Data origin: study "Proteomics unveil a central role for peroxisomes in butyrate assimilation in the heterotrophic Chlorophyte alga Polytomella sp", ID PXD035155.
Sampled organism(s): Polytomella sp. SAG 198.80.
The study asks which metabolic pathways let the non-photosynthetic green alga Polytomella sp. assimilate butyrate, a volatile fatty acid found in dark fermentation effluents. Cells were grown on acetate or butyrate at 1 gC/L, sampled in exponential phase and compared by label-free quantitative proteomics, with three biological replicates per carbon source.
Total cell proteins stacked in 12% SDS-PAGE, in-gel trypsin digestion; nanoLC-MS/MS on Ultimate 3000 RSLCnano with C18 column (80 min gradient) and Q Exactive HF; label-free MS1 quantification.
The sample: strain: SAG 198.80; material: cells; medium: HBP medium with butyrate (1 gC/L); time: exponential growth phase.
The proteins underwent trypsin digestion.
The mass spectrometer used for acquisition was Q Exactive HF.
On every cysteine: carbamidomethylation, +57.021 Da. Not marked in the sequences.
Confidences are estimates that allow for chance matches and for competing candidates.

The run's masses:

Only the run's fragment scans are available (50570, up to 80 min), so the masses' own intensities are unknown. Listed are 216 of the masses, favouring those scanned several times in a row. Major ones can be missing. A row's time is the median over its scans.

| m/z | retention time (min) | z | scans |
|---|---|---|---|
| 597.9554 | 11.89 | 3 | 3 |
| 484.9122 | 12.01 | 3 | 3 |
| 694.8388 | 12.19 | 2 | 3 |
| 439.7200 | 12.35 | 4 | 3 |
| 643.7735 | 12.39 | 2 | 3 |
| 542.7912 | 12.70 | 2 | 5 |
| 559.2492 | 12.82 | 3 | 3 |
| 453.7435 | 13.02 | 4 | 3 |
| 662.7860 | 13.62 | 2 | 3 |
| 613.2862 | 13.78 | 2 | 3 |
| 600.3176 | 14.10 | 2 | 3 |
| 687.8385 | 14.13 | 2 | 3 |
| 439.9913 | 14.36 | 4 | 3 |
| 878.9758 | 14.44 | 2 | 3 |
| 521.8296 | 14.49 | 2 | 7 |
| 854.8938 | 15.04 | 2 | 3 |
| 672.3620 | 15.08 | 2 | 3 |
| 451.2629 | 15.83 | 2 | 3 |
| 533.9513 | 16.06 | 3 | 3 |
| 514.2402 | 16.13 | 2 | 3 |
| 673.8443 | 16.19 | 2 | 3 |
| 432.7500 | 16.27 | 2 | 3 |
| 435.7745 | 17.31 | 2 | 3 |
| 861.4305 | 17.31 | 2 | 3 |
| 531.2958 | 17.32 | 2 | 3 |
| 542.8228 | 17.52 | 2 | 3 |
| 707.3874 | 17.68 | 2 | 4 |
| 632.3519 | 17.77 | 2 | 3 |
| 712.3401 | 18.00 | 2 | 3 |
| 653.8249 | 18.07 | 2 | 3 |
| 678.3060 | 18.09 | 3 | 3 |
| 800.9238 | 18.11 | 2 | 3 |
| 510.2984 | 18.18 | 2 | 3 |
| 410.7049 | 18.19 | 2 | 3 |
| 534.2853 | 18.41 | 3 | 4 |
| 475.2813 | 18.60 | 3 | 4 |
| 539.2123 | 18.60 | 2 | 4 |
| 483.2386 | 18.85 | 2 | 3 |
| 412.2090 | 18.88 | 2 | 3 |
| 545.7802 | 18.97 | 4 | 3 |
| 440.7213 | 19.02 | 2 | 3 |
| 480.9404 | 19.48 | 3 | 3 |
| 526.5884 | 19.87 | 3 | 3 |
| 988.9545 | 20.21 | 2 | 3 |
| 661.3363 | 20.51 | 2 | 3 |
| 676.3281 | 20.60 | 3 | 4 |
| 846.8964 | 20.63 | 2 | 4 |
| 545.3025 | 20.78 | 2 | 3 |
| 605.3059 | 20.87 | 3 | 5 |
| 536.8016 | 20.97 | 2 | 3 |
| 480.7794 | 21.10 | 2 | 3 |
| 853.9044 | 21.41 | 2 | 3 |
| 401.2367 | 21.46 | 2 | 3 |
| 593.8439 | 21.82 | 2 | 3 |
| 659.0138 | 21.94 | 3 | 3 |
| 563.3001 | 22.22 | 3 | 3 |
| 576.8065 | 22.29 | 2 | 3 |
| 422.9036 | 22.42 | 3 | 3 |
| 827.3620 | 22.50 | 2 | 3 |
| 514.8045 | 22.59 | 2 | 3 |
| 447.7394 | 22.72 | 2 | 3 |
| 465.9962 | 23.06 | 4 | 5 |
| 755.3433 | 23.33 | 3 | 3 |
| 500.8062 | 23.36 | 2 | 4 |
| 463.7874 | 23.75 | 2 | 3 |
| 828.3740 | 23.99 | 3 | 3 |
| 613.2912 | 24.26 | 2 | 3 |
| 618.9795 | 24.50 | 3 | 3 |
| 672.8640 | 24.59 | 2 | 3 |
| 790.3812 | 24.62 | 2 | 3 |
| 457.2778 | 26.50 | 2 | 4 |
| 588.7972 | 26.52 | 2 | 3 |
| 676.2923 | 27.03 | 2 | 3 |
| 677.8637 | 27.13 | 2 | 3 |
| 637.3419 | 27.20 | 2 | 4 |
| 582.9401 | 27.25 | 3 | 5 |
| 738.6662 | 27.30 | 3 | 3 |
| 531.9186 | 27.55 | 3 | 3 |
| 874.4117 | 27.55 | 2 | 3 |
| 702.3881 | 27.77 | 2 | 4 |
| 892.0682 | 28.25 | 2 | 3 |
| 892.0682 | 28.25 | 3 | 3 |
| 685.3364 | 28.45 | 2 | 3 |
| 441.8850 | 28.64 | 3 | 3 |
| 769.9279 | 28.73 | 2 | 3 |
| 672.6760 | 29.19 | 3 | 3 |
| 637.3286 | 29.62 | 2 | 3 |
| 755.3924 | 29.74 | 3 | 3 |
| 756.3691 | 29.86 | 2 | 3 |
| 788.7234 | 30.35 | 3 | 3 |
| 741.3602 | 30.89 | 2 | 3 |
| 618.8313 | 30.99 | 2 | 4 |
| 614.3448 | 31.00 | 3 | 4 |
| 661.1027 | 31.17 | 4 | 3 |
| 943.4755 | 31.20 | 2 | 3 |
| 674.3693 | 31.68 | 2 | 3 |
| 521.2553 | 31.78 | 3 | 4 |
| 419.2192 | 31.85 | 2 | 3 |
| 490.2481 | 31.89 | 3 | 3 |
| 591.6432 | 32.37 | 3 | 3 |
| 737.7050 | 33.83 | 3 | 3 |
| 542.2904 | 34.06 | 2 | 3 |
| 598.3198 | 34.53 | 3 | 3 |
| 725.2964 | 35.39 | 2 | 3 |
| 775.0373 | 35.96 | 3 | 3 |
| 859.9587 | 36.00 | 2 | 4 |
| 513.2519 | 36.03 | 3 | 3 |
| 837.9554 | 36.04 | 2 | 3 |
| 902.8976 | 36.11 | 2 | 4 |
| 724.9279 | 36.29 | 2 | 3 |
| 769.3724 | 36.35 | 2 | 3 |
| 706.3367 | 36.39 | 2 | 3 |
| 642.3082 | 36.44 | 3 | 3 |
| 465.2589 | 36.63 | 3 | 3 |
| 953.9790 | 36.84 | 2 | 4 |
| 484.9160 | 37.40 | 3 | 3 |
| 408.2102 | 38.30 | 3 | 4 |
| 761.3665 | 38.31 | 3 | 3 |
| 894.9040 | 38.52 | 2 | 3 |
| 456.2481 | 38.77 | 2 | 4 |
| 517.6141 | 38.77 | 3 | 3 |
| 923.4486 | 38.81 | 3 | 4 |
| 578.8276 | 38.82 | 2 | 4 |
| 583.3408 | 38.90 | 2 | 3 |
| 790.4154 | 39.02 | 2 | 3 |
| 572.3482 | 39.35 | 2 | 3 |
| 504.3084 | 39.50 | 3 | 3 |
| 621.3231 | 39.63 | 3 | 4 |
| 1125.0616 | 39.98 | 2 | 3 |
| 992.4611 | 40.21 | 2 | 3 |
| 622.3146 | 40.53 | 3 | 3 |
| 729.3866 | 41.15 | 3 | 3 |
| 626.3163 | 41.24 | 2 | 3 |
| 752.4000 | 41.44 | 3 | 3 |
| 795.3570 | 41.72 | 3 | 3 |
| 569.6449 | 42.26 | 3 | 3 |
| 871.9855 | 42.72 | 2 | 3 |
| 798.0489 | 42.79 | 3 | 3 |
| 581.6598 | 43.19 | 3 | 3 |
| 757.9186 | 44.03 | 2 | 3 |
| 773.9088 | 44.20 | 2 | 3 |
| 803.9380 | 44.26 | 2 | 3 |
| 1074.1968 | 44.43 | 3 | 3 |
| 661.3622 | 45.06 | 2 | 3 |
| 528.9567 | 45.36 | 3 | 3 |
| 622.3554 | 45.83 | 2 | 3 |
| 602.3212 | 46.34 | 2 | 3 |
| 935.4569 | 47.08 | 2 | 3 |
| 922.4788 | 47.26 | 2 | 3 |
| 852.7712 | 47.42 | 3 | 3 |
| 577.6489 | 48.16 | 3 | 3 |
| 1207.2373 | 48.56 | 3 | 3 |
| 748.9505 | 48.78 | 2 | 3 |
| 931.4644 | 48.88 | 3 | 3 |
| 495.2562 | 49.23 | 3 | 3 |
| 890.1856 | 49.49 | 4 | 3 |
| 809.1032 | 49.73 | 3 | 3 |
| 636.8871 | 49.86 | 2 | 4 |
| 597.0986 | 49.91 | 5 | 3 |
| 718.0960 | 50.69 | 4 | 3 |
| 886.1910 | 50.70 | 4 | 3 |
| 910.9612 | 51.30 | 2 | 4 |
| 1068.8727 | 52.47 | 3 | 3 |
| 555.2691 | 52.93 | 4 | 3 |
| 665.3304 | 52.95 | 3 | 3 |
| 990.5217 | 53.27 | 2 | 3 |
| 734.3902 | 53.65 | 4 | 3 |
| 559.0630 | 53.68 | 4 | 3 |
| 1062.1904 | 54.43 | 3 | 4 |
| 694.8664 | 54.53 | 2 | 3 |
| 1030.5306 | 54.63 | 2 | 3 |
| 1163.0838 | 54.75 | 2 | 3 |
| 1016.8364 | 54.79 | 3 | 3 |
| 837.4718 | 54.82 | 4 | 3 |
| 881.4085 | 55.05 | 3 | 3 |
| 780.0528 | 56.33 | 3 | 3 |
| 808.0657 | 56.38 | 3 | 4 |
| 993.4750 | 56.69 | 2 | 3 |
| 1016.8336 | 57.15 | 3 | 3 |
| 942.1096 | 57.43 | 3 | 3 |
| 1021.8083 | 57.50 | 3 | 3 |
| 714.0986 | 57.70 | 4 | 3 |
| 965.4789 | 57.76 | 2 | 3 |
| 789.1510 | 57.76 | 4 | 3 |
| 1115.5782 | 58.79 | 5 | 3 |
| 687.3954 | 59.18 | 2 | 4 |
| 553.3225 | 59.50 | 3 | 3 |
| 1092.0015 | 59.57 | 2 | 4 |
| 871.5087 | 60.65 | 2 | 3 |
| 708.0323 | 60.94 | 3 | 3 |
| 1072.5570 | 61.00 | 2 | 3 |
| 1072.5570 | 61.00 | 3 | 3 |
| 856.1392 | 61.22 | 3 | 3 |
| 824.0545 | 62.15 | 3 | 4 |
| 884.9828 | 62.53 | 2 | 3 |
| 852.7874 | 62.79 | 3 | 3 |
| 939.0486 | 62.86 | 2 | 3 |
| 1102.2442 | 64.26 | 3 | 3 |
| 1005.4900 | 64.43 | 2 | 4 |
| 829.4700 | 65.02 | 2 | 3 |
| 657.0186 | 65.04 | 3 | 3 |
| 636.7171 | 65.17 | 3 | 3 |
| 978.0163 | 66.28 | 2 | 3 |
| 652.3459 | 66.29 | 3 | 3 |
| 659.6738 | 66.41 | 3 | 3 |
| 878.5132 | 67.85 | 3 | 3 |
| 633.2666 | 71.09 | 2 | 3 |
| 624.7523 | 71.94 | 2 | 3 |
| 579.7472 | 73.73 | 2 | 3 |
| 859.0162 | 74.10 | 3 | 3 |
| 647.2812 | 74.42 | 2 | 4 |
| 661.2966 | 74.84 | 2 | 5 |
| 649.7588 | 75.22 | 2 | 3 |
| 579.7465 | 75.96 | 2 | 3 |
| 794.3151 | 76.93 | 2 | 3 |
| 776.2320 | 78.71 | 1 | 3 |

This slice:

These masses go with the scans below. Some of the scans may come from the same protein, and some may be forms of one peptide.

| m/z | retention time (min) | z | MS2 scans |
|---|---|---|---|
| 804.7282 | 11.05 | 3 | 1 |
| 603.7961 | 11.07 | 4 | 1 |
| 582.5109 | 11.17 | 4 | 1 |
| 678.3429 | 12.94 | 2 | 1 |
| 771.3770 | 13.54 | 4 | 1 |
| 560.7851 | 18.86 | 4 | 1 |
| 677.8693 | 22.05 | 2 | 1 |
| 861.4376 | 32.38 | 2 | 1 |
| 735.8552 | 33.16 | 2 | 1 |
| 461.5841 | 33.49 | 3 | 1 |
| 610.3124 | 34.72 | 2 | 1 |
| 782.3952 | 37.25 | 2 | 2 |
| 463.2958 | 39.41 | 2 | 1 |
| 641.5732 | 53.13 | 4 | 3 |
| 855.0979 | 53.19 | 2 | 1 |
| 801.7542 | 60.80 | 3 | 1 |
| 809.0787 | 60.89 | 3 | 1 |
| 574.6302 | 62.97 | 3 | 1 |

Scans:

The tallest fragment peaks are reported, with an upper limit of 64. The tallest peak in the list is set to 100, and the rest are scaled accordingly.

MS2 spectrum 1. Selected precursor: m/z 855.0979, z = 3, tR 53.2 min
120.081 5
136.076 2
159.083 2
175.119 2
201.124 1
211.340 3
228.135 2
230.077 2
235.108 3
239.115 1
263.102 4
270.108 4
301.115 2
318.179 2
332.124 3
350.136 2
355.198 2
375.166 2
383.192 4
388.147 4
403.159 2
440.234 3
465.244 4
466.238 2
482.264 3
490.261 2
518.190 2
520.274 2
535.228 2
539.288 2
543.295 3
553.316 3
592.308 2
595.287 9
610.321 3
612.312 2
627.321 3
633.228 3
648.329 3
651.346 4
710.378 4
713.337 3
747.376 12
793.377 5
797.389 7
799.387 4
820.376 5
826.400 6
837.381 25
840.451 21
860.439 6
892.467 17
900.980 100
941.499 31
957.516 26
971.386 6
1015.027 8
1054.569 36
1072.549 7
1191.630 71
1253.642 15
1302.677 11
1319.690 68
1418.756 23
Peptide: FDSANDLPGDLVQHLTWTLHQR [confident]
Protein: Glycosyl hydrolase family 13 catalytic domain-containing protein (PPAR00522_LOCUS14248, A0A7S0YJE6, Polytomella parva)
What each peak is:
120.081 5 F immonium
136.076 2 ?
159.083 2 ?
175.119 2 y1
201.124 1 ?
211.340 3 ?
228.135 2 internal VQ
230.077 2 internal ND
235.108 3 a2
239.115 1 ?
263.102 4 b2
270.108 4 internal PGD
301.115 2 internal AND
318.179 2 ?
332.124 3 b3-H2O
350.136 2 b3
355.198 2 ?
375.166 2 ?
383.192 4 internal DLPG
388.147 4 internal DSAN
403.159 2 b4-H2O
440.234 3 y3
465.244 4 ?
466.238 2 ?
482.264 3 ?
490.261 2 ?
518.190 2 b5-NH3
520.274 2 ?
535.228 2 ?
539.288 2 ?
543.295 3 ?
553.316 3 y4
592.308 2 ?
595.287 9 ?
610.321 3 ?
612.312 2 ?
627.321 3 ?
633.228 3 ?
648.329 3 ?
651.346 4 y10-H2O²⁺
710.378 4 ?
713.337 3 ?
747.376 12 ?
793.377 5 ?
797.389 7 ?
799.387 4 ?
820.376 5 ?
826.400 6 ?
837.381 25 ?
840.451 21 y6
860.439 6 ?
892.467 17 y15-NH3²⁺
900.980 100 y15²⁺
941.499 31 y7
957.516 26 y16²⁺
971.386 6 ?
1015.027 8 y17²⁺
1054.569 36 y8
1072.549 7 ?
1191.630 71 y9
1253.642 15 ?
1302.677 11 y10-NH3
1319.690 68 y10
1418.756 23 y11

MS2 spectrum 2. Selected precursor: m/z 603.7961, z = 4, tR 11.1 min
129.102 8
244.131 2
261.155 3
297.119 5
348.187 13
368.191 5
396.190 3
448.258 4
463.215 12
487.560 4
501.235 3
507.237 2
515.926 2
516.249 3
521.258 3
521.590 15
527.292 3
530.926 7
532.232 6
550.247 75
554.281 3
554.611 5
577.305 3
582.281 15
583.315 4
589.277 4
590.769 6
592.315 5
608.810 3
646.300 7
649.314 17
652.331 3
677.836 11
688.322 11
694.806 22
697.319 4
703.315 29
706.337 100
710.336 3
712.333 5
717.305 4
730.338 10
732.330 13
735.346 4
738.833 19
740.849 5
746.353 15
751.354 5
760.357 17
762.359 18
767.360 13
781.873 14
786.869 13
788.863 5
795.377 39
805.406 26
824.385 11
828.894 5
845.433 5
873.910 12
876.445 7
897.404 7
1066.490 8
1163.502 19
Peptide: QNAVEKDEEHKDIAVGVSDSNK [probable]
Protein: C2H2-type domain-containing protein (PPAR00522_LOCUS6609, A0A6U0V2M0, Polytomella parva)
What each peak is:
129.102 8 y1-H2O
244.131 2 y2-NH3
261.155 3 y2
297.119 5 b3-NH3
348.187 13 y3
368.191 5 ?
396.190 3 b4-NH3
448.258 4 ?
463.215 12 y4
487.560 4 ?
501.235 3 ?
507.237 2 ?
515.926 2 ?
516.249 3 ?
521.258 3 ?
521.590 15 ?
527.292 3 ?
530.926 7 ?
532.232 6 y5-H2O
550.247 75 y5
554.281 3 ?
554.611 5 ?
577.305 3 ?
582.281 15 ?
583.315 4 ?
589.277 4 ?
590.769 6 b10²⁺
592.315 5 ?
608.810 3 ?
646.300 7 b11-NH3²⁺
649.314 17 y6
652.331 3 ?
677.836 11 ?
688.322 11 y7-H2O
694.806 22 ?
697.319 4 ?
703.315 29 b12-H2O²⁺
706.337 100 y7
710.336 3 ?
712.333 5 b12²⁺
717.305 4 ?
730.338 10 ?
732.330 13 ?
735.346 4 ?
738.833 19 ?
740.849 5 ?
746.353 15 ?
751.354 5 ?
760.357 17 b13-NH3²⁺
762.359 18 ?
767.360 13 b7-H2O
781.873 14 ?
786.869 13 ?
788.863 5 ?
795.377 39 b14-H2O²⁺
805.406 26 y8
824.385 11 ?
828.894 5 ?
845.433 5 ?
873.910 12 b16-NH3²⁺
876.445 7 y9
897.404 7 b8-NH3
1066.490 8 ?
1163.502 19 b10-NH3

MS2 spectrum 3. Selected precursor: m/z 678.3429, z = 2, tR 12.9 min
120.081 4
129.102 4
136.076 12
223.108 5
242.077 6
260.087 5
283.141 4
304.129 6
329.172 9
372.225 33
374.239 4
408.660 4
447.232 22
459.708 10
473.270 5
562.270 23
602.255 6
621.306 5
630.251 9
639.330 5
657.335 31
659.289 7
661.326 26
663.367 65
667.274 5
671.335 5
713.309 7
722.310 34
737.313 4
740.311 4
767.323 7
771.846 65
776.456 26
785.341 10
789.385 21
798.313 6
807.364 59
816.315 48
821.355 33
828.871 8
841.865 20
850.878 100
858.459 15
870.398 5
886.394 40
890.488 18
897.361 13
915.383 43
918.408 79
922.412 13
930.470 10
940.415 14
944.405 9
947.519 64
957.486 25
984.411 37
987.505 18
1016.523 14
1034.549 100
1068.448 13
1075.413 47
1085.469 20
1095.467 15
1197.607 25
Peptide: ASYSGNITSTAGVK [confident]
Protein: 6,7-dimethyl-8-ribityllumazine synthase (PPAR00522_LOCUS1237, A0A7S0UNH1, Polytomella parva)
What each peak is:
120.081 4 ?
129.102 4 y1-H2O
136.076 12 Y immonium
223.108 5 ?
242.077 6 ?
260.087 5 ?
283.141 4 ?
304.129 6 b3-H2O
329.172 9 ?
372.225 33 ?
374.239 4 y4
408.660 4 ?
447.232 22 ?
459.708 10 ?
473.270 5 ?
562.270 23 ?
602.255 6 ?
621.306 5 ?
630.251 9 ?
639.330 5 ?
657.335 31 ?
659.289 7 ?
661.326 26 ?
663.367 65 y7
667.274 5 ?
671.335 5 ?
713.309 7 ?
722.310 34 ?
737.313 4 ?
740.311 4 ?
767.323 7 ?
771.846 65 ?
776.456 26 y8
785.341 10 ?
789.385 21 ?
798.313 6 ?
807.364 59 ?
816.315 48 ?
821.355 33 ?
828.871 8 ?
841.865 20 ?
850.878 100 ?
858.459 15 ?
870.398 5 ?
886.394 40 ?
890.488 18 y9
897.361 13 ?
915.383 43 ?
918.408 79 ?
922.412 13 ?
930.470 10 ?
940.415 14 ?
944.405 9 ?
947.519 64 y10
957.486 25 ?
984.411 37 ?
987.505 18 ?
1016.523 14 y11-H2O
1034.549 100 y11
1068.448 13 ?
1075.413 47 ?
1085.469 20 ?
1095.467 15 ?
1197.607 25 y12

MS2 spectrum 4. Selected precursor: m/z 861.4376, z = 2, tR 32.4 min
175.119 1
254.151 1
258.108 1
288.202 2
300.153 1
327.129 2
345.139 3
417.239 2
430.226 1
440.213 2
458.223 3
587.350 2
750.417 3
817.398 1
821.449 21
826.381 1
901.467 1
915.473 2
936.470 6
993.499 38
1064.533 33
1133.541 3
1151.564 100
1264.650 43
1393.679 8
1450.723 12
Peptide: LSAGEISAGDAYAVEIR [confident]
Protein: Glycosyl hydrolase family 13 catalytic domain-containing protein (PPAR00522_LOCUS14248, A0A7S0YJE6, Polytomella parva)
What each peak is:
175.119 1 y1
254.151 1 b3-H2O
258.108 1 internal AGE
288.202 2 y2
300.153 1 internal GEI
327.129 2 ?
345.139 3 internal SAGE
417.239 2 y3
430.226 1 a5
440.213 2 b5-H2O
458.223 3 b5
587.350 2 y5
750.417 3 y6
817.398 1 ?
821.449 21 y7
826.381 1 ?
901.467 1 ?
915.473 2 ?
936.470 6 y8
993.499 38 y9
1064.533 33 y10
1133.541 3 ?
1151.564 100 y11
1264.650 43 y12
1393.679 8 y13
1450.723 12 y14

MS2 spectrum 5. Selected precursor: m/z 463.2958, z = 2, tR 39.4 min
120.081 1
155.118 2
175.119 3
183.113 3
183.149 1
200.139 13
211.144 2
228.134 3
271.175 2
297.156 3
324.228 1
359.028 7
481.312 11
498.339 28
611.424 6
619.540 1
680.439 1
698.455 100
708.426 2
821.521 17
Peptide: NISIPLLR [confident]
Protein: Glycosyl hydrolase family 13 catalytic domain-containing protein (PPAR00522_LOCUS14248, A0A7S0YJE6, Polytomella parva)
What each peak is:
120.081 1 ?
155.118 2 ?
175.119 3 y1
183.113 3 ?
183.149 1 internal IP-CO
200.139 13 a2
211.144 2 internal IP
228.134 3 b2
271.175 2 y2-NH3
297.156 3 b3-H2O
324.228 1 internal IPL
359.028 7 ?
481.312 11 y4-NH3
498.339 28 y4
611.424 6 y5
619.540 1 ?
680.439 1 y6-H2O
698.455 100 y6
708.426 2 ?
821.521 17 ?

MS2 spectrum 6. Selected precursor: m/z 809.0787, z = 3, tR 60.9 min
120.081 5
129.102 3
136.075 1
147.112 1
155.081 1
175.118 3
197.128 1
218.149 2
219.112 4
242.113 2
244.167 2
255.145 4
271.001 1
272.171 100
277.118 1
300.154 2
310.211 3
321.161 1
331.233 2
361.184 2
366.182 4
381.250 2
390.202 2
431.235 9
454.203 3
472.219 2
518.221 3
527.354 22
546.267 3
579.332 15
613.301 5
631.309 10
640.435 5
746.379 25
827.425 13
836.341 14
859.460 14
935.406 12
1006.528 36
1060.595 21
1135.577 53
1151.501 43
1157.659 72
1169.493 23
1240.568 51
Peptide: GVAENDIDVFSVPGSFELPVIAK with a sodium ion in place of a proton (+21.982 Da); the site is not settled [possible]
Protein: 6,7-dimethyl-8-ribityllumazine synthase (PPAR00522_LOCUS1237, A0A7S0UNH1, Polytomella parva), if the peptide is right
What each peak is:
120.081 5 F immonium
129.102 3 a2
136.075 1 ?
147.112 1 y1
155.081 1 ?
175.118 3 ?
197.128 1 ?
218.149 2 y2
219.112 4 ?
242.113 2 internal PGS
244.167 2 ?
255.145 4 ?
271.001 1 ?
272.171 100 ?
277.118 1 ?
300.154 2 ?
310.211 3 internal LPV
321.161 1 ?
331.233 2 y3
361.184 2 ?
366.182 4 ?
381.250 2 internal PVIA
390.202 2 internal FEL
431.235 9 ?
454.203 3 ?
472.219 2 ?
518.221 3 internal PGSFE
527.354 22 y5
546.267 3 ?
579.332 15 y11²⁺
613.301 5 ?
631.309 10 internal PGSFEL
640.435 5 y6
746.379 25 ?
827.425 13 ?
836.341 14 b8
859.460 14 ?
935.406 12 b9
1006.528 36 ?
1060.595 21 y10
1135.577 53 ?
1151.501 43 b11-H2O
1157.659 72 y11
1169.493 23 b11
1240.568 51 ?

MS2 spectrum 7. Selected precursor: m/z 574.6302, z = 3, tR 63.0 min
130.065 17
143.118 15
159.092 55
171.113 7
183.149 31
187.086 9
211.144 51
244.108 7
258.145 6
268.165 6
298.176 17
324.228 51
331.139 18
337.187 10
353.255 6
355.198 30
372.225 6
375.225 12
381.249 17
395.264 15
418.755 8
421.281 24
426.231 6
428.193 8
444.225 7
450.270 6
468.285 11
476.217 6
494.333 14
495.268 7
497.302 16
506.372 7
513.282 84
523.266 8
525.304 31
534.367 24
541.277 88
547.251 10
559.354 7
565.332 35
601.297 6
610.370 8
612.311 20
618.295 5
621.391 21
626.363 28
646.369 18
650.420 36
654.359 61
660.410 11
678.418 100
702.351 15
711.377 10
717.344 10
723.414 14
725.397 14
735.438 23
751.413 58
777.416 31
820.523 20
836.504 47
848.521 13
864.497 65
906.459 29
Peptide: GAEFAAVAVEMASLVEK [probable]
Protein: 6,7-dimethyl-8-ribityllumazine synthase (PPAR00522_LOCUS1237, A0A7S0UNH1, Polytomella parva)
What each peak is:
130.065 17 ?
143.118 15 ?
159.092 55 ?
171.113 7 ?
183.149 31 ?
187.086 9 ?
211.144 51 ?
244.108 7 ?
258.145 6 y2-H2O
268.165 6 ?
298.176 17 ?
324.228 51 ?
331.139 18 ?
337.187 10 ?
353.255 6 ?
355.198 30 ?
372.225 6 ?
375.225 12 y3
381.249 17 ?
395.264 15 ?
418.755 8 ?
421.281 24 ?
426.231 6 ?
428.193 8 ?
444.225 7 ?
450.270 6 ?
468.285 11 ?
476.217 6 b5
494.333 14 ?
495.268 7 ?
497.302 16 ?
506.372 7 ?
513.282 84 ?
523.266 8 ?
525.304 31 ?
534.367 24 ?
541.277 88 ?
547.251 10 b6
559.354 7 ?
565.332 35 ?
601.297 6 ?
610.370 8 ?
612.311 20 ?
618.295 5 ?
621.391 21 ?
626.363 28 ?
646.369 18 y6
650.420 36 ?
654.359 61 ?
660.410 11 ?
678.418 100 ?
702.351 15 ?
711.377 10 ?
717.344 10 b8
723.414 14 ?
725.397 14 ?
735.438 23 ?
751.413 58 ?
777.416 31 y7
820.523 20 ?
836.504 47 ?
848.521 13 ?
864.497 65 ?
906.459 29 y8

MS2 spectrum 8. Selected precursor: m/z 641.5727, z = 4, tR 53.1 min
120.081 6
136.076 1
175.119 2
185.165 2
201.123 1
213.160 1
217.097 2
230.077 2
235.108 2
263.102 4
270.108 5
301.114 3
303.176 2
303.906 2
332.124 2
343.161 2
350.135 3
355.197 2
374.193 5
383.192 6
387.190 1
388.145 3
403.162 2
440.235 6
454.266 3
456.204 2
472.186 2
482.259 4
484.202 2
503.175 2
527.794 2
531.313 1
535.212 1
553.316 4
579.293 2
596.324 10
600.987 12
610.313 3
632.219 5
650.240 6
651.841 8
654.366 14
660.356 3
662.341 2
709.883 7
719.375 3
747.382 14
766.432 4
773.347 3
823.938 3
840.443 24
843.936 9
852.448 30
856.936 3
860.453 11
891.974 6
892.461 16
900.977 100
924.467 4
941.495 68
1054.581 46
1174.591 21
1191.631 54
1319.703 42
Same neutral mass as scan 1, at another charge and at about the same time. Shared peaks include scan 1's y3, y4, y6, y7, y8, y9, y10 and y15²⁺.
Peptide: FDSANDLPGDLVQHLTWTLHQR [confident]
Protein: Glycosyl hydrolase family 13 catalytic domain-containing protein (PPAR00522_LOCUS14248, A0A7S0YJE6, Polytomella parva)
What each peak is:
120.081 6 F immonium
136.076 1 ?
175.119 2 y1
185.165 2 internal LV-CO
201.123 1 ?
213.160 1 internal LV
217.097 2 ?
230.077 2 internal ND
235.108 2 a2
263.102 4 b2
270.108 5 internal PGD
301.114 3 internal AND
303.176 2 y2
303.906 2 ?
332.124 2 b3-H2O
343.161 2 internal NDL
350.135 3 b3
355.197 2 ?
374.193 5 ?
383.192 6 internal DLPG
387.190 1 ?
388.145 3 internal DSAN
403.162 2 b4-H2O
440.235 6 y3
454.266 3 ?
456.204 2 ?
472.186 2 ?
482.259 4 internal PGDLV
484.202 2 ?
503.175 2 ?
527.794 2 y8²⁺
531.313 1 ?
535.212 1 b5
553.316 4 y4
579.293 2 ?
596.324 10 y9²⁺
600.987 12 y15³⁺
610.313 3 ?
632.219 5 b6-H2O
650.240 6 b6
651.841 8 y10-NH3²⁺
654.366 14 y5
660.356 3 y10²⁺
662.341 2 ?
709.883 7 y11²⁺
719.375 3 ?
747.382 14 ?
766.432 4 y12²⁺
773.347 3 ?
823.938 3 y13²⁺
840.443 24 y6
843.936 9 y14-NH3²⁺
852.448 30 y14²⁺
856.936 3 ?
860.453 11 ?
891.974 6 y15-H2O²⁺
892.461 16 y15-NH3²⁺
900.977 100 y15²⁺
924.467 4 y7-NH3
941.495 68 y7
1054.581 46 y8
1174.591 21 y9-NH3
1191.631 54 y9
1319.703 42 y10

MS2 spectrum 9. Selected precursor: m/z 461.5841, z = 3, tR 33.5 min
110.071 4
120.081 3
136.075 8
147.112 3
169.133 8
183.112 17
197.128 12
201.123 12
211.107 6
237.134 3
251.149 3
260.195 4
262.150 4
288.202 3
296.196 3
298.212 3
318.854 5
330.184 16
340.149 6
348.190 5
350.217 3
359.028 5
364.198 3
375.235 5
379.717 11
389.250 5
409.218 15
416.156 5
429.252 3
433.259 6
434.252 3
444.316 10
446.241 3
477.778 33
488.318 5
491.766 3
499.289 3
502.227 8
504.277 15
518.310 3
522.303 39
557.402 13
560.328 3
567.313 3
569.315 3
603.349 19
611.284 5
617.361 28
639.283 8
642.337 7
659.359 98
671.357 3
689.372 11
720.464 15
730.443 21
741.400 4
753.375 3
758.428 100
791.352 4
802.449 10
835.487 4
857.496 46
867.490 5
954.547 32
Peptide: EVEAPVVHLFSR [confident]
Protein: C2H2-type domain-containing protein (PPAR00522_LOCUS6609, A0A6U0V2M0, Polytomella parva)
What each peak is:
110.071 4 H immonium
120.081 3 F immonium
136.075 8 ?
147.112 3 ?
169.133 8 internal PV-CO
183.112 17 ?
197.128 12 internal PV
201.123 12 a2
211.107 6 b2-H2O
237.134 3 internal VH
251.149 3 internal HL
260.195 4 ?
262.150 4 y2
288.202 3 ?
296.196 3 internal PVV
298.212 3 ?
318.854 5 ?
330.184 16 y5²⁺
340.149 6 b3-H2O
348.190 5 internal LFS
350.217 3 internal VHL
359.028 5 ?
364.198 3 ?
375.235 5 ?
379.717 11 y6²⁺
389.250 5 ?
409.218 15 y3
416.156 5 ?
429.252 3 y7²⁺
433.259 6 ?
434.252 3 ?
444.316 10 ?
446.241 3 ?
477.778 33 y8²⁺
488.318 5 ?
491.766 3 ?
499.289 3 ?
502.227 8 ?
504.277 15 ?
518.310 3 ?
522.303 39 y4
557.402 13 ?
560.328 3 ?
567.313 3 ?
569.315 3 ?
603.349 19 ?
611.284 5 ?
617.361 28 ?
639.283 8 ?
642.337 7 y5-NH3
659.359 98 y5
671.357 3 ?
689.372 11 ?
720.464 15 ?
730.443 21 ?
741.400 4 y6-NH3
753.375 3 ?
758.428 100 y6
791.352 4 ?
802.449 10 ?
835.487 4 ?
857.496 46 y7
867.490 5 ?
954.547 32 y8

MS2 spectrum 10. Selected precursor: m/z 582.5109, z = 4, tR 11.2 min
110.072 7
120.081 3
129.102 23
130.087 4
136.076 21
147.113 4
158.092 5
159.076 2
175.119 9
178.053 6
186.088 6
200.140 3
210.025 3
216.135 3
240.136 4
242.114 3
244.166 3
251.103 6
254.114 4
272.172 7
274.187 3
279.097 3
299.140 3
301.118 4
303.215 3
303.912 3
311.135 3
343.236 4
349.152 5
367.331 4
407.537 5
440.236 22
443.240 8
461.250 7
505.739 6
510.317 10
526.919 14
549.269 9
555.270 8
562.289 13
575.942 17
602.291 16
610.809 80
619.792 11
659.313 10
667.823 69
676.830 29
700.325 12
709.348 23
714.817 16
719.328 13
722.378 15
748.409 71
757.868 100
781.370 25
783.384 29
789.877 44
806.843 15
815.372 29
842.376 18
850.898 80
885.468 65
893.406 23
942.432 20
Peptide: NADYYANYNDTHHGYGAKPR [confident]
Protein: C2H2-type domain-containing protein (PPAR00522_LOCUS6609, A0A6U0V2M0, Polytomella parva)
What each peak is:
110.072 7 H immonium
120.081 3 ?
129.102 23 ?
130.087 4 ?
136.076 21 Y immonium
147.113 4 ?
158.092 5 a2
159.076 2 ?
175.119 9 y1
178.053 6 ?
186.088 6 b2
200.140 3 internal AK
210.025 3 ?
216.135 3 ?
240.136 4 ?
242.114 3 ?
244.166 3 ?
251.103 6 internal DY-CO
254.114 4 ?
272.172 7 y2
274.187 3 ?
279.097 3 internal DY
299.140 3 ?
301.118 4 b3
303.215 3 ?
303.912 3 ?
311.135 3 ?
343.236 4 ?
349.152 5 internal YAN
367.331 4 ?
407.537 5 ?
440.236 22 ?
443.240 8 y8²⁺
461.250 7 ?
505.739 6 ?
510.317 10 ?
526.919 14 ?
549.269 9 ?
555.270 8 ?
562.289 13 y10²⁺
575.942 17 ?
602.291 16 ?
610.809 80 y11-H2O²⁺
619.792 11 ?
659.313 10 ?
667.823 69 y12-H2O²⁺
676.830 29 y12²⁺
700.325 12 ?
709.348 23 ?
714.817 16 ?
719.328 13 ?
722.378 15 ?
748.409 71 y7
757.868 100 ?
781.370 25 ?
783.384 29 ?
789.877 44 ?
806.843 15 ?
815.372 29 y14²⁺
842.376 18 y15-NH3²⁺
850.898 80 y15²⁺
885.468 65 y8
893.406 23 ?
942.432 20 ?

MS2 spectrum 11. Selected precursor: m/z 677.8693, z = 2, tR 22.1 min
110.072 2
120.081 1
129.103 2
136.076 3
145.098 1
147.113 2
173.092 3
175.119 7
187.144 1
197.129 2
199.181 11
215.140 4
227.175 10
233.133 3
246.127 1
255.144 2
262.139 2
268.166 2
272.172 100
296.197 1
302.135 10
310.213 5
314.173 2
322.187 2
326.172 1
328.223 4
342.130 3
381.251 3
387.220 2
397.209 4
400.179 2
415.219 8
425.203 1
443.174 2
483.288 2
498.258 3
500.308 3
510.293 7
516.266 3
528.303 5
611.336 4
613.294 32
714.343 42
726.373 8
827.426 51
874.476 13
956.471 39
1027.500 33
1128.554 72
Peptide: ILTAEITPEDPR [probable]
Protein: Glycosyl hydrolase family 13 catalytic domain-containing protein (PPAR00522_LOCUS14248, A0A7S0YJE6, Polytomella parva)
What each peak is:
110.072 2 ?
120.081 1 ?
129.103 2 ?
136.076 3 ?
145.098 1 internal TA-CO
147.113 2 ?
173.092 3 internal TA
175.119 7 y1
187.144 1 internal LT-CO
197.129 2 internal LT-H2O
199.181 11 a2
215.140 4 internal LT
227.175 10 b2
233.133 3 ?
246.127 1 ?
255.144 2 y2-NH3
262.139 2 ?
268.166 2 ?
272.172 100 y2
296.197 1 ?
302.135 10 internal TAE
310.213 5 b3-H2O
314.173 2 internal AEI
322.187 2 ?
326.172 1 ?
328.223 4 b3
342.130 3 internal PED
381.251 3 b4-H2O
387.220 2 ?
397.209 4 ?
400.179 2 ?
415.219 8 internal LTAE
425.203 1 ?
443.174 2 internal TPED
483.288 2 ?
498.258 3 ?
500.308 3 a5
510.293 7 b5-H2O
516.266 3 ?
528.303 5 b5
611.336 4 ?
613.294 32 y5
714.343 42 y6
726.373 8 ?
827.426 51 y7
874.476 13 ?
956.471 39 y8
1027.500 33 y9
1128.554 72 y10

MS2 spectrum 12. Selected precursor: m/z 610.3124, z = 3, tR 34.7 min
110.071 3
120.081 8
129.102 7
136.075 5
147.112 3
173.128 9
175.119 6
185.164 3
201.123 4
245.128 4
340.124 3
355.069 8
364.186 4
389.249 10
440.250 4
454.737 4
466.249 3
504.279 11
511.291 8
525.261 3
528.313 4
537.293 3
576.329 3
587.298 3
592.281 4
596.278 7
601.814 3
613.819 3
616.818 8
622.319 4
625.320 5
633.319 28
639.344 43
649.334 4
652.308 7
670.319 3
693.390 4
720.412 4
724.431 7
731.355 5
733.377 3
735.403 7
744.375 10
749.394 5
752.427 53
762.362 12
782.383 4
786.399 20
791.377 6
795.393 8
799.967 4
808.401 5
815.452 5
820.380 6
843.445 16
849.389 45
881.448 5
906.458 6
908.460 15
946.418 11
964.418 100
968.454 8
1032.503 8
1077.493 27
Peptide: KPDVAQLLDSEEDTLR [confident]
Protein: Glycosyl hydrolase family 13 catalytic domain-containing protein (PPAR00522_LOCUS14248, A0A7S0YJE6, Polytomella parva)
What each peak is:
110.071 3 ?
120.081 8 ?
129.102 7 ?
136.075 5 ?
147.112 3 ?
173.128 9 ?
175.119 6 y1
185.164 3 ?
201.123 4 ?
245.128 4 ?
340.124 3 ?
355.069 8 ?
364.186 4 ?
389.249 10 y3
440.250 4 b4
454.737 4 ?
466.249 3 ?
504.279 11 y4
511.291 8 b5
525.261 3 ?
528.313 4 ?
537.293 3 ?
576.329 3 ?
587.298 3 ?
592.281 4 ?
596.278 7 ?
601.814 3 ?
613.819 3 ?
616.818 8 ?
622.319 4 b6-NH3
625.320 5 ?
633.319 28 y5
639.344 43 b6
649.334 4 ?
652.308 7 ?
670.319 3 ?
693.390 4 ?
720.412 4 ?
724.431 7 a7
731.355 5 ?
733.377 3 ?
735.403 7 b7-NH3
744.375 10 ?
749.394 5 ?
752.427 53 b7
762.362 12 y6
782.383 4 ?
786.399 20 ?
791.377 6 ?
795.393 8 ?
799.967 4 ?
808.401 5 ?
815.452 5 ?
820.380 6 ?
843.445 16 ?
849.389 45 y7
881.448 5 ?
906.458 6 ?
908.460 15 ?
946.418 11 y8-H2O
964.418 100 y8
968.454 8 ?
1032.503 8 ?
1077.493 27 y9

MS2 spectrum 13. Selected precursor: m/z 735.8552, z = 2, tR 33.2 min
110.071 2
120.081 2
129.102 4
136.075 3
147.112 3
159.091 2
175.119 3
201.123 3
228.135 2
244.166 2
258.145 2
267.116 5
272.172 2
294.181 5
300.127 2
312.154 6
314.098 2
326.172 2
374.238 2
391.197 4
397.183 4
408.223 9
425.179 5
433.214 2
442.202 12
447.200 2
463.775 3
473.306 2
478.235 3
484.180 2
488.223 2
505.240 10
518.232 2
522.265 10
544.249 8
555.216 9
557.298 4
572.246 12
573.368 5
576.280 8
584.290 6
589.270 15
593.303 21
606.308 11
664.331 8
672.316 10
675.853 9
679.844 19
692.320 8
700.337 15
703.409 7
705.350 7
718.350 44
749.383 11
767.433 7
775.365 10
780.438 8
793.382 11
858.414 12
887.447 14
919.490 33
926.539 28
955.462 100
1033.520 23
Peptide: ISEWPSATFYNR [probable]
Protein: RNA helicase (PPAR00522_LOCUS16058, A0A7S0VBN7, Polytomella parva)
What each peak is:
110.071 2 ?
120.081 2 F immonium
129.102 4 ?
136.075 3 Y immonium
147.112 3 ?
159.091 2 W immonium
175.119 3 y1
201.123 3 b2
228.135 2 ?
244.166 2 ?
258.145 2 ?
267.116 5 ?
272.172 2 ?
294.181 5 ?
300.127 2 ?
312.154 6 b3-H2O
314.098 2 ?
326.172 2 ?
374.238 2 ?
391.197 4 ?
397.183 4 ?
408.223 9 ?
425.179 5 internal FYN
433.214 2 ?
442.202 12 ?
447.200 2 ?
463.775 3 ?
473.306 2 ?
478.235 3 y8²⁺
484.180 2 ?
488.223 2 ?
505.240 10 ?
518.232 2 ?
522.265 10 ?
544.249 8 ?
555.216 9 ?
557.298 4 ?
572.246 12 ?
573.368 5 ?
576.280 8 ?
584.290 6 ?
589.270 15 ?
593.303 21 ?
606.308 11 ?
664.331 8 ?
672.316 10 ?
675.853 9 ?
679.844 19 ?
692.320 8 ?
700.337 15 b6
703.409 7 ?
705.350 7 ?
718.350 44 ?
749.383 11 ?
767.433 7 ?
775.365 10 ?
780.438 8 ?
793.382 11 ?
858.414 12 y7
887.447 14 ?
919.490 33 ?
926.539 28 ?
955.462 100 y8
1033.520 23 ?

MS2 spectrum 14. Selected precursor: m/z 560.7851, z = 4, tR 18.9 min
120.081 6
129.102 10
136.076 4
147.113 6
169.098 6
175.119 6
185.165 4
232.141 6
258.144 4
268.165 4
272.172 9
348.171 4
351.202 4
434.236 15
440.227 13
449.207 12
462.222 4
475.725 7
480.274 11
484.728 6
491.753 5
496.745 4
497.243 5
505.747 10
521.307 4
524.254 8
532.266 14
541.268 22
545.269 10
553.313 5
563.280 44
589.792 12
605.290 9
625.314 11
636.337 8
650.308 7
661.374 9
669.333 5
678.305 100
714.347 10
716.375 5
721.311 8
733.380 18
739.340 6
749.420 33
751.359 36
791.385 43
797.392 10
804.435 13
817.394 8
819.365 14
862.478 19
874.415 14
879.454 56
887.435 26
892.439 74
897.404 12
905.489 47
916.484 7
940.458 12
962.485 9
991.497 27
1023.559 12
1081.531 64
Peptide: HKEEGSAASLAPAVTLDESATR [confident]
Protein: C2H2-type domain-containing protein (PPAR00522_LOCUS6609, A0A6U0V2M0, Polytomella parva)
What each peak is:
120.081 6 ?
129.102 10 ?
136.076 4 ?
147.113 6 ?
169.098 6 internal AP
175.119 6 y1
185.165 4 ?
232.141 6 ?
258.144 4 internal KE
268.165 4 internal PAV
272.172 9 ?
348.171 4 ?
351.202 4 ?
434.236 15 y4
440.227 13 ?
449.207 12 b9²⁺
462.222 4 ?
475.725 7 ?
480.274 11 ?
484.728 6 ?
491.753 5 ?
496.745 4 b10-H2O²⁺
497.243 5 b10-NH3²⁺
505.747 10 b10²⁺
521.307 4 ?
524.254 8 b4
532.266 14 b11-H2O²⁺
541.268 22 b11²⁺
545.269 10 y5-H2O
553.313 5 ?
563.280 44 y5
589.792 12 b12²⁺
605.290 9 ?
625.314 11 b13²⁺
636.337 8 ?
650.308 7 ?
661.374 9 ?
669.333 5 ?
678.305 100 y6
714.347 10 ?
716.375 5 ?
721.311 8 ?
733.380 18 ?
739.340 6 b7
749.420 33 ?
751.359 36 ?
791.385 43 y7
797.392 10 ?
804.435 13 ?
817.394 8 ?
819.365 14 ?
862.478 19 ?
874.415 14 ?
879.454 56 ?
887.435 26 ?
892.439 74 y8
897.404 12 b9
905.489 47 ?
916.484 7 ?
940.458 12 ?
962.485 9 ?
991.497 27 y9
1023.559 12 ?
1081.531 64 b11

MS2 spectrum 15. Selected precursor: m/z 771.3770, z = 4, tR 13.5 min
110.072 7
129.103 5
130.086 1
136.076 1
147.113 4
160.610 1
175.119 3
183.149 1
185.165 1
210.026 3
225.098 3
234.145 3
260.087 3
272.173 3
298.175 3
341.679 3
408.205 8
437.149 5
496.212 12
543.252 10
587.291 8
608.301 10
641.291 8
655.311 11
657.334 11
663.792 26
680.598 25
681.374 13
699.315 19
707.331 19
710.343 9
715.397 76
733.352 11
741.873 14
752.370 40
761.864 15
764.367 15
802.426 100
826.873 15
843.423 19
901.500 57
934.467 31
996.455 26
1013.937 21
Peptide: SGDPLSHGHVDSHASSVVSTSHVSPPLSSSK [probable]
Protein: Glycosyl hydrolase family 13 catalytic domain-containing protein (PPAR00522_LOCUS14248, A0A7S0YJE6, Polytomella parva)
What each peak is:
110.072 7 H immonium
129.103 5 y1-H2O
130.086 1 y1-NH3
136.076 1 ?
147.113 4 y1
160.610 1 ?
175.119 3 ?
183.149 1 ?
185.165 1 ?
210.026 3 ?
225.098 3 internal SH
234.145 3 y2
260.087 3 b3
272.173 3 ?
298.175 3 internal PLS
341.679 3 ?
408.205 8 y4
437.149 5 ?
496.212 12 ?
543.252 10 ?
587.291 8 ?
608.301 10 ?
641.291 8 ?
655.311 11 ?
657.334 11 y13²⁺
663.792 26 b13²⁺
680.598 25 ?
681.374 13 ?
699.315 19 b14²⁺
707.331 19 ?
710.343 9 ?
715.397 76 y7
733.352 11 ?
741.873 14 ?
752.370 40 ?
761.864 15 ?
764.367 15 ?
802.426 100 y8
826.873 15 b17-H2O²⁺
843.423 19 y17²⁺
901.500 57 y9
934.467 31 ?
996.455 26 ?
1013.937 21 ?

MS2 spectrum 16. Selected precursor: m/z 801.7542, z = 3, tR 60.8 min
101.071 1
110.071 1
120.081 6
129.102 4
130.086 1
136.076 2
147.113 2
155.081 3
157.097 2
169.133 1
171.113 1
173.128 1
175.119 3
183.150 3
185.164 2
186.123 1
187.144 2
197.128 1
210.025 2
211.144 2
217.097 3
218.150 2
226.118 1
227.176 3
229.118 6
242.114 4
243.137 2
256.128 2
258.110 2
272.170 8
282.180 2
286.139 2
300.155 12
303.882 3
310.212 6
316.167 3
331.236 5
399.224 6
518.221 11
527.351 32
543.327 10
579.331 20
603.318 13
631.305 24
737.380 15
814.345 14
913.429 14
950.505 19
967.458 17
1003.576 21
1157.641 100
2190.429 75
Peptide: GVAENDIDVFSVPGSFELPVIAK [probable]
Protein: 6,7-dimethyl-8-ribityllumazine synthase (PPAR00522_LOCUS1237, A0A7S0UNH1, Polytomella parva)
What each peak is:
101.071 1 ?
110.071 1 ?
120.081 6 F immonium
129.102 4 a2
130.086 1 y1-NH3
136.076 2 ?
147.113 2 y1
155.081 3 internal PG
157.097 2 b2
169.133 1 internal VP-CO
171.113 1 internal VA
173.128 1 ?
175.119 3 ?
183.150 3 internal LP-CO
185.164 2 ?
186.123 1 ?
187.144 2 ?
197.128 1 internal VP
210.025 2 ?
211.144 2 internal LP
217.097 3 ?
218.150 2 y2
226.118 1 ?
227.176 3 ?
229.118 6 internal DI
242.114 4 internal PGS
243.137 2 ?
256.128 2 ?
258.110 2 ?
272.170 8 ?
282.180 2 ?
286.139 2 ?
300.155 12 internal VAE
303.882 3 ?
310.212 6 internal LPV
316.167 3 ?
331.236 5 y3
399.224 6 ?
518.221 11 internal PGSFE
527.351 32 y5
543.327 10 ?
579.331 20 y11²⁺
603.318 13 ?
631.305 24 internal PGSFEL
737.380 15 ?
814.345 14 b8
913.429 14 b9
950.505 19 ?
967.458 17 ?
1003.576 21 y9
1157.641 100 y11
2190.429 75 ?

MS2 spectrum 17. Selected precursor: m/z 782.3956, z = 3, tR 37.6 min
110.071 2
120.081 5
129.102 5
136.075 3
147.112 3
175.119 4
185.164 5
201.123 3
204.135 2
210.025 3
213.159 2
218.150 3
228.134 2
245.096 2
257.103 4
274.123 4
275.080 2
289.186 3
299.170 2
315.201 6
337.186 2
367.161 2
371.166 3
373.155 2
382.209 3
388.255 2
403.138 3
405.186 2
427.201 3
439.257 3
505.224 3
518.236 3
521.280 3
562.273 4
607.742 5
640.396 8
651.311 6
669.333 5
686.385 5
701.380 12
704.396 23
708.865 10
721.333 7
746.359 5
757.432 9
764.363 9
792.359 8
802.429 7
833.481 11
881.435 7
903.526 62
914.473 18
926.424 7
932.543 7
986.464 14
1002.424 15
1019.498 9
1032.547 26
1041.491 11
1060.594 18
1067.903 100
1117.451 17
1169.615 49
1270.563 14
Peptide: unidentified

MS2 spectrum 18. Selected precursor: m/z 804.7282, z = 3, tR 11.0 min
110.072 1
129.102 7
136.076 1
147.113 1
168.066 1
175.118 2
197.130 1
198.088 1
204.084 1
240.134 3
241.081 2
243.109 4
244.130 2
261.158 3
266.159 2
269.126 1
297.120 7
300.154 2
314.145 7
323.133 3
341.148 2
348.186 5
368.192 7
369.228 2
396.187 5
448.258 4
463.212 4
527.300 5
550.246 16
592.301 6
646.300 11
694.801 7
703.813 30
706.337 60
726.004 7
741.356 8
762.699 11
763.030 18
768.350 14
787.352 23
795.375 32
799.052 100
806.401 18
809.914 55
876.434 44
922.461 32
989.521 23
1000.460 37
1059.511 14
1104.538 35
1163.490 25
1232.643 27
The same neutral mass as scan 2, at another charge and at about the same time. The peaks in common include scan 2's y2, y3, y4, y5, y7 and y9.
Peptide: QNAVEKDEEHKDIAVGVSDSNK [confident]
Protein: C2H2-type domain-containing protein (PPAR00522_LOCUS6609, A0A6U0V2M0, Polytomella parva)
What each peak is:
110.072 1 H immonium
129.102 7 y1-H2O
136.076 1 ?
147.113 1 y1
168.066 1 ?
175.118 2 ?
197.130 1 ?
198.088 1 ?
204.084 1 ?
240.134 3 ?
241.081 2 ?
243.109 4 b2
244.130 2 y2-NH3
261.158 3 y2
266.159 2 internal HK
269.126 1 ?
297.120 7 b3-NH3
300.154 2 internal AVE
314.145 7 b3
323.133 3 ?
341.148 2 ?
348.186 5 y3
368.192 7 ?
369.228 2 ?
396.187 5 b4-NH3
448.258 4 ?
463.212 4 y4
527.300 5 ?
550.246 16 y5
592.301 6 ?
646.300 11 b11-NH3²⁺
694.801 7 ?
703.813 30 b12-NH3²⁺
706.337 60 y7
726.004 7 ?
741.356 8 y14-NH3²⁺
762.699 11 ?
763.030 18 ?
768.350 14 b7-NH3
787.352 23 ?
795.375 32 b14-H2O²⁺
799.052 100 precursor-NH3³⁺
806.401 18 ?
809.914 55 ?
876.434 44 y9
922.461 32 ?
989.521 23 y10
1000.460 37 ?
1059.511 14 ?
1104.538 35 y11
1163.490 25 b10-NH3
1232.643 27 y12

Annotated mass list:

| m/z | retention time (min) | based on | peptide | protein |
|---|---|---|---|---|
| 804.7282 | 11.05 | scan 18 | QNAVEKDEEHKDIAVGVSDSNK | C2H2-type domain-containing protein (A0A6U0V2M0) |
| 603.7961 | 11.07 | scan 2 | QNAVEKDEEHKDIAVGVSDSNK | C2H2-type domain-containing protein (A0A6U0V2M0) |
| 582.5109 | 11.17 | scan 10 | NADYYANYNDTHHGYGAKPR | C2H2-type domain-containing protein (A0A6U0V2M0) |
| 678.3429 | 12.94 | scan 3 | ASYSGNITSTAGVK | 6,7-dimethyl-8-ribityllumazine synthase (A0A7S0UNH1) |
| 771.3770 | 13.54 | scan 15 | SGDPLSHGHVDSHASSVVSTSHVSPPLSSSK | Glycosyl hydrolase family 13 catalytic domain-containing protein (A0A7S0YJE6) |
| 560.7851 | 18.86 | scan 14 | HKEEGSAASLAPAVTLDESATR | C2H2-type domain-containing protein (A0A6U0V2M0) |
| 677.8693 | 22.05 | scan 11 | ILTAEITPEDPR | Glycosyl hydrolase family 13 catalytic domain-containing protein (A0A7S0YJE6) |
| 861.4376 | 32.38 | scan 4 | LSAGEISAGDAYAVEIR | Glycosyl hydrolase family 13 catalytic domain-containing protein (A0A7S0YJE6) |
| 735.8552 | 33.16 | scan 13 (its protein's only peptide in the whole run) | ISEWPSATFYNR | RNA helicase (A0A7S0VBN7) (rests on one peptide) |
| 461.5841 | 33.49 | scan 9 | EVEAPVVHLFSR | C2H2-type domain-containing protein (A0A6U0V2M0) |
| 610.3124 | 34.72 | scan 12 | KPDVAQLLDSEEDTLR | Glycosyl hydrolase family 13 catalytic domain-containing protein (A0A7S0YJE6) |
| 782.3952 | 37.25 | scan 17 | unassigned | - |
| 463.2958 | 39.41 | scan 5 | NISIPLLR | Glycosyl hydrolase family 13 catalytic domain-containing protein (A0A7S0YJE6) |
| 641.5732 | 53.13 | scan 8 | FDSANDLPGDLVQHLTWTLHQR | Glycosyl hydrolase family 13 catalytic domain-containing protein (A0A7S0YJE6) |
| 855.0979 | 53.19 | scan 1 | FDSANDLPGDLVQHLTWTLHQR | Glycosyl hydrolase family 13 catalytic domain-containing protein (A0A7S0YJE6) |
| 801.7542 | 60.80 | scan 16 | GVAENDIDVFSVPGSFELPVIAK | 6,7-dimethyl-8-ribityllumazine synthase (A0A7S0UNH1) |
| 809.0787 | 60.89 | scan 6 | GVAENDIDVFSVPGSFELPVIAK with a sodium ion in place of a proton (+21.982 Da); the site is not settled (only a guess) | 6,7-dimethyl-8-ribityllumazine synthase (A0A7S0UNH1), if the peptide is right |
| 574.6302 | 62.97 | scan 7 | GAEFAAVAVEMASLVEK | 6,7-dimethyl-8-ribityllumazine synthase (A0A7S0UNH1) |

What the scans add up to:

- Scans 1, 4, 5, 8, 11, 12 and 15: 6 peptides of Glycosyl hydrolase family 13 catalytic domain-containing protein (PPAR00522_LOCUS14248, A0A7S0YJE6, Polytomella parva). These scans cover residues 152-198, 228-235, 245-261, 464-485 and 490-501 of its 784 residues.
- Scans 2, 9, 10, 14 and 18: 4 peptides of C2H2-type domain-containing protein (PPAR00522_LOCUS6609, A0A6U0V2M0, Polytomella parva). These scans cover residues 235-254, 486-507, 734-755 and 812-823 of its 899 residues.
- Scans 3, 7 and 16: 3 peptides of 6,7-dimethyl-8-ribityllumazine synthase (PPAR00522_LOCUS1237, A0A7S0UNH1, Polytomella parva). These scans cover residues 65-78, 106-128 and 200-216 of its 220 residues. Scan 6 may belong here too.